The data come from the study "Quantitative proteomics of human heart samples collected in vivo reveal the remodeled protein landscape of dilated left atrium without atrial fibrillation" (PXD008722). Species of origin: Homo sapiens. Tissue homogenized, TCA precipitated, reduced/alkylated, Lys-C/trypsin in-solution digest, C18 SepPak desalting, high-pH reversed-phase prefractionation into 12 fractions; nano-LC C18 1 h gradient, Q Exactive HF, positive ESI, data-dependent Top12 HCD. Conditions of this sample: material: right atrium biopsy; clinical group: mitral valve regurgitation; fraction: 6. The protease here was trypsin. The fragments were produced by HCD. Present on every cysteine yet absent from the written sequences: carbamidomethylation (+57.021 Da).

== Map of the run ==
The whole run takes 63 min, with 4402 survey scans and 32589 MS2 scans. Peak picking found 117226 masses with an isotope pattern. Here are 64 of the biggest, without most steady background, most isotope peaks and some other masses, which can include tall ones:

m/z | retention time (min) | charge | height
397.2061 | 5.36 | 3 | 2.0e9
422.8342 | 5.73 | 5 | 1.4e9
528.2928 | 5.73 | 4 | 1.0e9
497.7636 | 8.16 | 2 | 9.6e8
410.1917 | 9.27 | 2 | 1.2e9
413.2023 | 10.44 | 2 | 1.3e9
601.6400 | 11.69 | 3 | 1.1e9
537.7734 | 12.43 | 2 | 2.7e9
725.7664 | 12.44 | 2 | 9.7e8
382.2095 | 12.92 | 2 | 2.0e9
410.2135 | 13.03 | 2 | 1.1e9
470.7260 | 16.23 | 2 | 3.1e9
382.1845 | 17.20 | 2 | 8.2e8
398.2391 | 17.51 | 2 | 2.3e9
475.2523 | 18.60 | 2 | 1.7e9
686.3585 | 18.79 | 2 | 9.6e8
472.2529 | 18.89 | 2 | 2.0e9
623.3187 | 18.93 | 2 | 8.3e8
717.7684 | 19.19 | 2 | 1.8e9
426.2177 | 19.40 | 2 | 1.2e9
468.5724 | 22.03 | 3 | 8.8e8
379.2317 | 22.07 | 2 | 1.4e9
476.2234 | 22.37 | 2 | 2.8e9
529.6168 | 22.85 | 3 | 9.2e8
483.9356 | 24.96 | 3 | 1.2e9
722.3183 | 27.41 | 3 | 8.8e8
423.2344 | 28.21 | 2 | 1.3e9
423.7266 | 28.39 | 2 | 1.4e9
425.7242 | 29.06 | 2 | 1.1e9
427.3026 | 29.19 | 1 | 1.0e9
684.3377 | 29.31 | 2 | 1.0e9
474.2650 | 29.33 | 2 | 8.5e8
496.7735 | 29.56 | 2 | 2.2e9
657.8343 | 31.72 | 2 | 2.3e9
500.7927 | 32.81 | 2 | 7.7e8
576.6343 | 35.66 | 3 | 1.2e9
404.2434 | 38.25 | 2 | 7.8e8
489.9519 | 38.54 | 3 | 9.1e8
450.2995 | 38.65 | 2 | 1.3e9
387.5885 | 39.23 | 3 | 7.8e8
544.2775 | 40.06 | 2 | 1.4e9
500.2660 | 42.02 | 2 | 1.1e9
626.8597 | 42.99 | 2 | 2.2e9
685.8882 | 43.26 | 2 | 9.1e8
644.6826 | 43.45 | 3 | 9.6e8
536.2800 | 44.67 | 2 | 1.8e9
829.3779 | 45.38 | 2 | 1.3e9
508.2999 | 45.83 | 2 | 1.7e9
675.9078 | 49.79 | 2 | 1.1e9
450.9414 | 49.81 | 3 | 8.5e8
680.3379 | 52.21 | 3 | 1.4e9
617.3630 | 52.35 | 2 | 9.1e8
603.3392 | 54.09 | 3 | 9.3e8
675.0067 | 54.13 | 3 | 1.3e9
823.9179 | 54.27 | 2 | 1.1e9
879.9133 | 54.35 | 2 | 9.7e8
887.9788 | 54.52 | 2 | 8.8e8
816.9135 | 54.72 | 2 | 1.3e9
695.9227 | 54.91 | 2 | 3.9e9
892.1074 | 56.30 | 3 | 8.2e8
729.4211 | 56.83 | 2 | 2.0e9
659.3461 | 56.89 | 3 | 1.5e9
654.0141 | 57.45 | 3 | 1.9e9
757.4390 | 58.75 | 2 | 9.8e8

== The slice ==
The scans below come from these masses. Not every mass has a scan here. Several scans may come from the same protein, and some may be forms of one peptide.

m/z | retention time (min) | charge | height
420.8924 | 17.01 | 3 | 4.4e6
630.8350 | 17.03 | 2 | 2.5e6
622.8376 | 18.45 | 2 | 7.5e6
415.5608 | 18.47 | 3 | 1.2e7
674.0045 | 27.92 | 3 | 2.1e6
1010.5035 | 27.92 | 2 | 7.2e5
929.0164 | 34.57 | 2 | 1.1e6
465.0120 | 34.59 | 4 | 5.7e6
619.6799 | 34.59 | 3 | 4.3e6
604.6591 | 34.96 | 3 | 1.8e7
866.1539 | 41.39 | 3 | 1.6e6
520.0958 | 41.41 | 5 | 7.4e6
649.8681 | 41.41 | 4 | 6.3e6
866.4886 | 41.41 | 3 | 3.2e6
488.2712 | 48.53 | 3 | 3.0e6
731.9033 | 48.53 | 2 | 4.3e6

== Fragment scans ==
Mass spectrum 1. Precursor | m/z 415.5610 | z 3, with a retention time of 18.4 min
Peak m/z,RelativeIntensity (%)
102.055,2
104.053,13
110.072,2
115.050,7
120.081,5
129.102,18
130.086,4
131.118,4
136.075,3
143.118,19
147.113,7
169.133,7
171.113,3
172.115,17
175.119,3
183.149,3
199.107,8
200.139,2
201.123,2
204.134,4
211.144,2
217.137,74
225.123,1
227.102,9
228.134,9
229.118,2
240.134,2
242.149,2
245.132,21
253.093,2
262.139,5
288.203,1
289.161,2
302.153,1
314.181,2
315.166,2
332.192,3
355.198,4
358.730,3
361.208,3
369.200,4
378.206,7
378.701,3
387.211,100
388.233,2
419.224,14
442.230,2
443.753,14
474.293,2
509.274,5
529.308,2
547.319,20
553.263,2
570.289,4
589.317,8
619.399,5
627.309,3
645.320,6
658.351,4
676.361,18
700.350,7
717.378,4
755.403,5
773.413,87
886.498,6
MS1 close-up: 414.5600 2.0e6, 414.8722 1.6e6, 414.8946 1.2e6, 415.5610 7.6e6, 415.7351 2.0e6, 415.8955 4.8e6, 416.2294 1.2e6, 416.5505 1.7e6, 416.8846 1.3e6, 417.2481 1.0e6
Best match: GGIMLPEKSQGK
ID confidence: high
Lower-ranked matches: none found
Identified fragments:
- immonium E, 102.06
- immonium M, 104.05
- b2, 115.05
- y1-H2O, 129.10
- y1-NH3, 130.09
- int GI-CO, 143.12
- y1, 147.11
- int GI, 171.11
- int LP-CO, 183.15
- int PE-CO, 199.11
- a3, 200.14
- y2, 204.13
- int LP, 211.14
- int IM-CO, 217.14
- int PE, 227.10
- b3, 228.13
- int IM, 245.13
- int GIM, 302.15
- y3-H2O, 314.18
- y3-NH3, 315.17
- y3, 332.19
- int PEK, 355.20
- y7-H2O++, 378.21
- y7-NH3++, 378.70
- y7++, 387.21
- y4, 419.22
- int PEKS, 442.23
- y8++, 443.75
- y9++, 509.27
- y5-H2O, 529.31
- y5, 547.32
- int PEKSQ, 570.29
- int PEKSQG, 627.31
- y6-H2O, 658.35
- y6, 676.36
- y7-H2O, 755.40
- y7, 773.41
- y8, 886.50
Apparently also in the isolation window: LQDLVDK (2+), giving b2 242.15, y2 262.14, y3 361.21, y4 474.29, y5 589.32, y6 717.38

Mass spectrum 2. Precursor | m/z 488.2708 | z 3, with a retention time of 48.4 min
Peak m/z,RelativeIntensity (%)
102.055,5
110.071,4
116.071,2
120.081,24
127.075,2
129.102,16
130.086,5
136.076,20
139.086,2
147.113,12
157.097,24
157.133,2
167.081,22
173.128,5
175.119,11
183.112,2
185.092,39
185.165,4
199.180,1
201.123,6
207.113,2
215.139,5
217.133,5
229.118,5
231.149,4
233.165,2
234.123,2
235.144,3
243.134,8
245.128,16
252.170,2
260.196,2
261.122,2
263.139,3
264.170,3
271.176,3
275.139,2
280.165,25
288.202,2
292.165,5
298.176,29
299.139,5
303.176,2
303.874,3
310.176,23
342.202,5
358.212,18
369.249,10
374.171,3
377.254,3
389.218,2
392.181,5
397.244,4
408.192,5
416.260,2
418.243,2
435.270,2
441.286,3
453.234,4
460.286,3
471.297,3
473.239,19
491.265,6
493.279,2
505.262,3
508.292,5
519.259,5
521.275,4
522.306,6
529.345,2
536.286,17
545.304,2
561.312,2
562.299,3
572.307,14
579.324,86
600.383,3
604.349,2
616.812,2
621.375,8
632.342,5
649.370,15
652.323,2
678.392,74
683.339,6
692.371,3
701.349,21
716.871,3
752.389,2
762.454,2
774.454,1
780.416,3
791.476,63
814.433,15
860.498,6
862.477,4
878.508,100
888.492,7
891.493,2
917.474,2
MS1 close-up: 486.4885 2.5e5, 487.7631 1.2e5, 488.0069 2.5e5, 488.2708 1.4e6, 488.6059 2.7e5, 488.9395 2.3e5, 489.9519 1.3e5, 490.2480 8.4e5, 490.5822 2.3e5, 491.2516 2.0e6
Best match: KYPFILEVYYK
ID confidence: high
Lower-ranked matches: none found
Identified fragments:
- immonium E, 102.06
- immonium F, 120.08
- y1-H2O, 129.10
- y1-NH3, 130.09
- immonium Y, 136.08
- y1, 147.11
- a2, 264.17
- b2-NH3, 275.14
- b2, 292.17
- y2, 310.18
- int LEV, 342.20
- int PFI, 358.21
- int EVY-H2O, 374.17
- b3, 389.22
- int EVY, 392.18
- int YPF, 408.19
- int PFIL, 471.30
- y3, 473.24
- int LEVY, 505.26
- a4, 508.29
- b4-NH3, 519.26
- int YPFI, 521.28
- b4, 536.29
- y4, 572.31
- a5, 621.38
- b5-NH3, 632.34
- b5, 649.37
- y5-H2O, 683.34
- y5, 701.35
- b6, 762.45
- y6, 814.43
- b7, 891.49
Apparently also in the isolation window: ISADAMM(+15.99)QALLGAR (3+), giving y1 175.12, b2 201.12, y3 303.18, y4 416.26, y5 529.35, y6 600.38

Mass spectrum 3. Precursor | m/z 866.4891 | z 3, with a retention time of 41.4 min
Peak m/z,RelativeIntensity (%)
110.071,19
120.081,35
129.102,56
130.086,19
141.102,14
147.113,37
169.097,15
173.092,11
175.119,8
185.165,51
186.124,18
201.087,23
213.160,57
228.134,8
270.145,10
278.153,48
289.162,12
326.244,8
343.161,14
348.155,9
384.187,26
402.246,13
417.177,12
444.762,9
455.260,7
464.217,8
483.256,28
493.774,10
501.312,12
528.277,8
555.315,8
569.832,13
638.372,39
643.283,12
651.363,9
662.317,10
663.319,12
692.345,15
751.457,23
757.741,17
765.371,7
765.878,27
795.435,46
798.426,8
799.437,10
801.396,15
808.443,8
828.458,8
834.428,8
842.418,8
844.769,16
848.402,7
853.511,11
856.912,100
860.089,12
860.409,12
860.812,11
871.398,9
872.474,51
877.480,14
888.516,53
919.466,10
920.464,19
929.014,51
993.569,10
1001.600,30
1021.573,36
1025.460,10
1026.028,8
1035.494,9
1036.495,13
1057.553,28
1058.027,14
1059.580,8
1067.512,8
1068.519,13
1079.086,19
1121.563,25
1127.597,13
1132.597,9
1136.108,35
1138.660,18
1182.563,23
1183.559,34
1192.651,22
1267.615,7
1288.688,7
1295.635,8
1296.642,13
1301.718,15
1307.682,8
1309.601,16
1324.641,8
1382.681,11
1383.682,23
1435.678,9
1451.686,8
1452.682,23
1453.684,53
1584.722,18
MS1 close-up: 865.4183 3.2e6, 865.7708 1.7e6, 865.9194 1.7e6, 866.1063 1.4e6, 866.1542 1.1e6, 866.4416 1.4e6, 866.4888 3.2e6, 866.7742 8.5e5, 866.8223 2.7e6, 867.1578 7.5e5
Best match: LVINDGKLGAQSVYHLHIHVLGGR selected as M+1
ID confidence: high
Lower-ranked matches: none found
Identified fragments:
- immonium H, 110.07
- y1, 175.12
- a2, 185.17
- b2, 213.16
- int LGG, 228.13
- y3, 289.16
- b3, 326.24
- int IND, 343.16
- y4, 402.25
- y8++, 444.76
- y5, 501.31
- b5, 555.32
- y10++, 569.83
- y6, 638.37
- y11++, 651.36
- y7, 751.46
- y21+++, 757.74
- y22+++, 795.44
- b15++, 798.43
- y14-H2O++, 799.44
- y14++, 808.44
- y23+++, 828.46
- b8, 853.51
- y16++, 872.47
- y8, 888.52
- y17++, 929.01
- y9, 1001.60
- y19++, 1021.57
- y20++, 1079.09
- y21-NH3++, 1127.60
- y21++, 1136.11
- y10, 1138.66
- y22++, 1192.65
- y11, 1301.72

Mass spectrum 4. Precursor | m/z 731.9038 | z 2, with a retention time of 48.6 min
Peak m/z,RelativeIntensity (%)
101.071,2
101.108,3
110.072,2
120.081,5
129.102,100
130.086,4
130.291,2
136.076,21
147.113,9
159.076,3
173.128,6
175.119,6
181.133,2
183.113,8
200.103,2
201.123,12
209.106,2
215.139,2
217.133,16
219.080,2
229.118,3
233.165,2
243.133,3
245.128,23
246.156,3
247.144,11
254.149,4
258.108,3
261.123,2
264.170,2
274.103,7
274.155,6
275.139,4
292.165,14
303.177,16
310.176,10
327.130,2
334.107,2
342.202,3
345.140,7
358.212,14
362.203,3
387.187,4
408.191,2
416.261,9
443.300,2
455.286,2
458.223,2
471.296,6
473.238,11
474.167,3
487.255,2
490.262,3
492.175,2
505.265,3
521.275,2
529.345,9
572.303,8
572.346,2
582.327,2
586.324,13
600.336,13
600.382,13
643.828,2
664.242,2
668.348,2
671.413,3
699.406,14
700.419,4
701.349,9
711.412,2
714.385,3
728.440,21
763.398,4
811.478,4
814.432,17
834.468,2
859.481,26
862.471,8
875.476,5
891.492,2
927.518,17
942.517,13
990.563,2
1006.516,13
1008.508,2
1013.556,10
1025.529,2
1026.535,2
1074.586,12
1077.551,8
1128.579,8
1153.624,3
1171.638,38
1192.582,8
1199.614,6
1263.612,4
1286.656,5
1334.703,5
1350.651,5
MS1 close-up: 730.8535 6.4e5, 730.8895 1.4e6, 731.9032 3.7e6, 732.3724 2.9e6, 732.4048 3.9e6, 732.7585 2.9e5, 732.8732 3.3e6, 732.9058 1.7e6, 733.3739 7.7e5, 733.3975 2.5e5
Same neutral mass as scan 2, in a different charge state and at about the same time. The peaks in common include scan 2's b2, b7, y1, y2, y3, y4, y5 and y6.
Best match: KYPFILEVYYK
ID confidence: high
Lower-ranked matches: none found
Identified fragments:
- a1, 101.11
- immonium F, 120.08
- y1-H2O, 129.10
- y1-NH3, 130.09
- immonium Y, 136.08
- y1, 147.11
- a2, 264.17
- b2-H2O, 274.16
- b2-NH3, 275.14
- b2, 292.17
- y2, 310.18
- int LEV, 342.20
- int PFI, 358.21
- int YPF, 408.19
- int ILEV, 455.29
- int PFIL, 471.30
- y3, 473.24
- int LEVY, 505.27
- int YPFI, 521.28
- y4, 572.30
- y9++, 586.32
- int PFILE, 600.34
- int PFILEV, 699.41
- y5, 701.35
- y6, 814.43
- b7, 891.49
- y7, 927.52
- b8, 990.56
- y8, 1074.59
- b9, 1153.62
- y9, 1171.64
- y10, 1334.70
Apparently also in the isolation window: ISADAMM(+15.99)QALLGAR (2+), giving y1 175.12, b2 201.12, y2 246.16, y3 303.18, b4 387.19, y4 416.26, b5 458.22, y5 529.35, y6 600.38, y7 728.44, y8 875.48, y9 1006.52, y10 1077.55, y11 1192.58, y12 1263.61, y13 1350.65

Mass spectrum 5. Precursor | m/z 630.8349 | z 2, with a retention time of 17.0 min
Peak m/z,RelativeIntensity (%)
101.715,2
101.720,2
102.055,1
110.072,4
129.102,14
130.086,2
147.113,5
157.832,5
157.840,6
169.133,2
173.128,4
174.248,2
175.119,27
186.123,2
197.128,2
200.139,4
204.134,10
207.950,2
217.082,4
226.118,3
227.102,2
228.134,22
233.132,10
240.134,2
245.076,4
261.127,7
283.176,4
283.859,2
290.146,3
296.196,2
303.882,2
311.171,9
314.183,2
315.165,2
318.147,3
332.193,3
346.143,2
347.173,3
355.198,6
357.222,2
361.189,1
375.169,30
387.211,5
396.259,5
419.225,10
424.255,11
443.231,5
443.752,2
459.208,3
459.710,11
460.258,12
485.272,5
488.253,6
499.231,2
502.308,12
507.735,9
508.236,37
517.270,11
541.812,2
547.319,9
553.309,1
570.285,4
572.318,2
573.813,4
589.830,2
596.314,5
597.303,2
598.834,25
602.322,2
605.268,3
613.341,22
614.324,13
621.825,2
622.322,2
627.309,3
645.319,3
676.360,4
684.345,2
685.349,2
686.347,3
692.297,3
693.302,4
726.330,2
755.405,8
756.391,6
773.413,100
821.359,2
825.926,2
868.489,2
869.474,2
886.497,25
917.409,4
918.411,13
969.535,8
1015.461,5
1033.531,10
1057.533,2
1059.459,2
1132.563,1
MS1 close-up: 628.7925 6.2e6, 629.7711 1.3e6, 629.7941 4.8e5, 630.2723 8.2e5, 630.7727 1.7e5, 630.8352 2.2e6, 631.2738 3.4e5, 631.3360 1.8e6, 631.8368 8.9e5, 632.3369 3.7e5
Against scan 1, this peptide measures about 15.99 Da heavier. Shared peaks include that scan's y3, y4, y5, y6, y7, y7++, y8 and y8++. Moved by the same mass, divided by the ion's charge: scan 1's y9++ to 517.27.
Best match: GGIM(+15.99)LPEKSQGK
ID confidence: high
Lower-ranked matches: none found
Identified fragments:
- immonium E, 102.06
- y1-H2O, 129.10
- y1-NH3, 130.09
- y1, 147.11
- y2-H2O, 186.12
- a3, 200.14
- y2, 204.13
- int PE, 227.10
- b3, 228.13
- int IM(+15.99)-CO, 233.13
- int IM(+15.99), 261.13
- b4-CH4SO, 311.17
- y3-H2O, 314.18
- y3-NH3, 315.17
- int GIM(+15.99), 318.15
- y3, 332.19
- a4, 347.17
- int PEK, 355.20
- b4, 375.17
- y7++, 387.21
- y4, 419.23
- b5-CH4SO, 424.26
- y8++, 443.75
- a5, 460.26
- y9-CH4SO++, 485.27
- b5, 488.25
- y9++, 517.27
- y10-CH4SO++, 541.81
- y5, 547.32
- int PEKSQ, 570.29
- y10++, 573.81
- precursor-CH4SO++, 598.83
- y11++, 602.32
- precursor-H2O++, 621.83
- precursor-NH3++, 622.32
- int PEKSQG, 627.31
- y6, 676.36
- y7-H2O, 755.41
- y7-NH3, 756.39
- y7, 773.41
- y8-H2O, 868.49
- y8-NH3, 869.47
- y8, 886.50
- y9-CH4SO, 969.54
- y9, 1033.53
- b10, 1057.53

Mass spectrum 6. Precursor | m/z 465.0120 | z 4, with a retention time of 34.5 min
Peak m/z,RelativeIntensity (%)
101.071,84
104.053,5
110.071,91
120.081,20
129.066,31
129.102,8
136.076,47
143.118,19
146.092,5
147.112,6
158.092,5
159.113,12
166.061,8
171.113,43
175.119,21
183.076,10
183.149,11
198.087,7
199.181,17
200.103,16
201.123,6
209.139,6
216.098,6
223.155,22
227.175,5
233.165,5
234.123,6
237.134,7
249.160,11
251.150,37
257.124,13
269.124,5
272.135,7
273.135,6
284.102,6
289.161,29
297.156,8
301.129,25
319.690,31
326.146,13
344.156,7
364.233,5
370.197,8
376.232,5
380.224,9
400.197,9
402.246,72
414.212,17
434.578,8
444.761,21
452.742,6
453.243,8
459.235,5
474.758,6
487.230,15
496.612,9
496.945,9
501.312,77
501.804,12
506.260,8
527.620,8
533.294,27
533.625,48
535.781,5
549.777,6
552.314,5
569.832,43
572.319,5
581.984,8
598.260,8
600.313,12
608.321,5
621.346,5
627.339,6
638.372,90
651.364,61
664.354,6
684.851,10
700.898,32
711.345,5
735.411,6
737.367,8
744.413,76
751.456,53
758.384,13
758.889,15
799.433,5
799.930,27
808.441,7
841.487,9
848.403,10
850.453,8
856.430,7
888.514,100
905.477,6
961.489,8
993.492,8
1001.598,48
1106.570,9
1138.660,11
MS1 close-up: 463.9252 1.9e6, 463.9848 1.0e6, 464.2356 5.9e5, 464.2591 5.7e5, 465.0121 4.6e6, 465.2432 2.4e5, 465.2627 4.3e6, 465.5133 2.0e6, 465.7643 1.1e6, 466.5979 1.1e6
Best match: LGAQSVYHLHIHVLGGR
ID confidence: high
Lower-ranked matches: none found
Identified fragments:
- immonium Q, 101.07
- immonium H, 110.07
- int GA, 129.07
- immonium Y, 136.08
- a2, 143.12
- y1-NH3, 158.09
- b2, 171.11
- y1, 175.12
- int QS-H2O, 198.09
- int AQ, 200.10
- int HV-CO, 209.14
- int QS, 216.10
- int HL-CO, 223.16
- int HV, 237.13
- int HL, 251.15
- int GAQ, 257.12
- y3-NH3, 272.14
- int YH-CO, 273.14
- y3, 289.16
- int YH, 301.13
- y6++, 319.69
- int GAQS, 344.16
- int LHI, 364.23
- y7++, 376.23
- y10+++, 380.22
- int VYH, 400.20
- y4, 402.25
- int YHL, 414.21
- y11+++, 434.58
- y8++, 444.76
- int SVYH, 487.23
- y13+++, 496.61
- y13+++ isotope, 496.95
- y5, 501.31
- y10++, 569.83
- y16+++, 581.98
- y6-NH3, 621.35
- y6, 638.37
- y11++, 651.36
- y12++, 700.90
- y13-H2O++, 735.41
- y13++, 744.41
- y7, 751.46
- y14-H2O++, 799.43
- y14-NH3++, 799.93
- y14++, 808.44
- b8, 856.43
- y8, 888.51
- y9, 1001.60
- b10, 1106.57
- y10, 1138.66

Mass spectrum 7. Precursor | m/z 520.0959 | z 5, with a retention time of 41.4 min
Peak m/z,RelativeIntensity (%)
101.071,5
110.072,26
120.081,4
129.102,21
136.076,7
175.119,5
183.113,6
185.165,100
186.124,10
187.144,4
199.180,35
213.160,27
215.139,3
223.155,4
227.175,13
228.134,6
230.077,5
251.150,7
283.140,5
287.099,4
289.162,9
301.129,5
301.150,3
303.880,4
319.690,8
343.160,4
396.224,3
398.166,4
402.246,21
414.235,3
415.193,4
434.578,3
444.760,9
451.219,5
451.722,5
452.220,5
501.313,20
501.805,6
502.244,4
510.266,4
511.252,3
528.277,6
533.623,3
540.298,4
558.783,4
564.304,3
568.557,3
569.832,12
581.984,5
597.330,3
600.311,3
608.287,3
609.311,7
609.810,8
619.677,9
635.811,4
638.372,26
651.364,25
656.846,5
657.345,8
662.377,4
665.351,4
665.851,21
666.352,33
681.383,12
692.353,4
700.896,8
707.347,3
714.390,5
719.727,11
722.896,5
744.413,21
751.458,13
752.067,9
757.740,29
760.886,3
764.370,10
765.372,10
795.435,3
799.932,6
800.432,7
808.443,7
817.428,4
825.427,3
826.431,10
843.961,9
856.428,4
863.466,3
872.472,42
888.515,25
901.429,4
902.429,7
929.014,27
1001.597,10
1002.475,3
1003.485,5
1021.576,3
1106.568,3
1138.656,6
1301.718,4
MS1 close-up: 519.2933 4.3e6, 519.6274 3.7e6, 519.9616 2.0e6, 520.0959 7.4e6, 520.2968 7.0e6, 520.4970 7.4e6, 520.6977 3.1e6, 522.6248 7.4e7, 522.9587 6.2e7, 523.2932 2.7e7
Against scan 6, the neutral mass is about 739.42 Da heavier. Shared peaks include that scan's y10, y10++, y11++, y11+++, y12++, y13++, y14++ and y16+++.
Best match: LVINDGKLGAQSVYHLHIHVLGGR
ID confidence: high
Lower-ranked matches: none found
Identified fragments:
- immonium Q, 101.07
- immonium H, 110.07
- immonium Y, 136.08
- y1, 175.12
- a2, 185.17
- int GK, 186.12
- b2, 213.16
- int HL-CO, 223.16
- int IN, 228.13
- int ND, 230.08
- int HL, 251.15
- int NDG, 287.10
- y3, 289.16
- int YH, 301.13
- int DGK, 301.15
- y6++, 319.69
- int IND, 343.16
- y4, 402.25
- int DGKL, 414.24
- int NDGK, 415.19
- y11+++, 434.58
- y8++, 444.76
- y5, 501.31
- y10++, 569.83
- y16+++, 581.98
- y17+++, 619.68
- y6, 638.37
- y11++, 651.36
- y18+++, 662.38
- y19+++, 681.38
- y12++, 700.90
- y20+++, 719.73
- y13++, 744.41
- y7, 751.46
- y21+++, 757.74
- y22+++, 795.44
- y14-NH3++, 799.93
- y14-NH3++ isotope, 800.43
- y14++, 808.44
- y15++, 843.96
- y16-H2O++, 863.47
- y16++, 872.47
- y8, 888.52
- y17++, 929.01
- y9, 1001.60
- y19++, 1021.58
- y10, 1138.66
- y11, 1301.72
Apparently also in the isolation window: LILTLTHGTAVCTR (3+), giving b2 227.18, y6 707.35, y7 764.37, y8 901.43, y9 1002.48

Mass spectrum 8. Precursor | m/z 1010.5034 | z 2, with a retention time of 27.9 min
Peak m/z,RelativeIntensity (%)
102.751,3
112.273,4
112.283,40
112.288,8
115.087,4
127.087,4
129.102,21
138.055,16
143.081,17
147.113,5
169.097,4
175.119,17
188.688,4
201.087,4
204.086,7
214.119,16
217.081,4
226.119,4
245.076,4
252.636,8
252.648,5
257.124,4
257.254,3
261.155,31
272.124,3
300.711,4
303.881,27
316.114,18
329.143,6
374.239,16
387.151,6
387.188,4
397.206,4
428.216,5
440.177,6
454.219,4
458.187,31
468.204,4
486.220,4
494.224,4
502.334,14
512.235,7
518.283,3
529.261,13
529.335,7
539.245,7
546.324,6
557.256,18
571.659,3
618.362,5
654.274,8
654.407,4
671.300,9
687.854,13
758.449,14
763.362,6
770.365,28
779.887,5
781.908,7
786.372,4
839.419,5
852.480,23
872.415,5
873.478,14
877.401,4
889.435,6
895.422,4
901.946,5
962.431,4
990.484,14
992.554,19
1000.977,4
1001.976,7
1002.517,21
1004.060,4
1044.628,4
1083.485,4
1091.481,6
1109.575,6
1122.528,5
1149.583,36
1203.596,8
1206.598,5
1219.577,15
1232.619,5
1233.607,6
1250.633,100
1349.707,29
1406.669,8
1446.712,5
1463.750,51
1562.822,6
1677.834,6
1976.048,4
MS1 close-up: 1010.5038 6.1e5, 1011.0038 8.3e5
Best match: AAAEDVNVTFEDQQKINK
ID confidence: high
Lower-ranked matches: none found
Identified fragments:
- a2, 115.09
- y1-H2O, 129.10
- b2, 143.08
- y1, 147.11
- int AE, 201.09
- b3, 214.12
- int ED-CO, 217.08
- int ED, 245.08
- int QQ, 257.12
- y2, 261.16
- int AAE, 272.12
- int AED, 316.11
- int DVN, 329.14
- y3, 374.24
- int AAED, 387.15
- int DVNV, 428.22
- b5-H2O, 440.18
- b5, 458.19
- y4, 502.33
- a6, 529.26
- b6-H2O, 539.25
- b6, 557.26
- b7-NH3, 654.27
- b7, 671.30
- y6, 758.45
- b8, 770.37
- y13++, 781.91
- y14++, 839.42
- y7, 873.48
- y15-NH3++, 895.42
- precursor-NH3++, 1001.98
- y8, 1002.52
- y9, 1149.58
- y10-H2O, 1232.62
- y10-NH3, 1233.61
- y10, 1250.63
- y11, 1349.71
- y12-NH3, 1446.71
- y12, 1463.75
- y13, 1562.82
- y14, 1677.83

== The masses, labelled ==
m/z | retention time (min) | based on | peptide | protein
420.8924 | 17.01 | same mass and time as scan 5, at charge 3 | GGIM(+15.99)LPEKSQGK | HSPE1
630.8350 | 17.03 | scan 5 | GGIM(+15.99)LPEKSQGK | HSPE1
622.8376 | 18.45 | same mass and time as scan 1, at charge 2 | GGIMLPEKSQGK | HSPE1
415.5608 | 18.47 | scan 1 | GGIMLPEKSQGK | HSPE1
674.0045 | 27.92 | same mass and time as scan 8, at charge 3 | AAAEDVNVTFEDQQKINK | PFDN4
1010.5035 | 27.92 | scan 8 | AAAEDVNVTFEDQQKINK | PFDN4
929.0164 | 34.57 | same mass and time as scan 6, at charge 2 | LGAQSVYHLHIHVLGGR | HINT2
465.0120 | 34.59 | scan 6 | LGAQSVYHLHIHVLGGR | HINT2
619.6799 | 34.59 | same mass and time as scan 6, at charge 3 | LGAQSVYHLHIHVLGGR | HINT2
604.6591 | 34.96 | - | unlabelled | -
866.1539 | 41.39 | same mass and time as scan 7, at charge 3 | LVINDGKLGAQSVYHLHIHVLGGR | HINT2
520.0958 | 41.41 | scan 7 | LVINDGKLGAQSVYHLHIHVLGGR | HINT2
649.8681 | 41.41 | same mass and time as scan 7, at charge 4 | LVINDGKLGAQSVYHLHIHVLGGR | HINT2
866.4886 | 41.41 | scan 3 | LVINDGKLGAQSVYHLHIHVLGGR selected as M+1 | HINT2
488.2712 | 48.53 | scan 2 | KYPFILEVYYK | CEBPZOS
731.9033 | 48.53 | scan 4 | KYPFILEVYYK | CEBPZOS

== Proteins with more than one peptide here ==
- Scans 3, 6 and 7: 2 peptides of Adenosine 5'-monophosphoramidase HINT2 (HINT2, Q9BX68). These scans cover residues 133-156 of its 163 residues.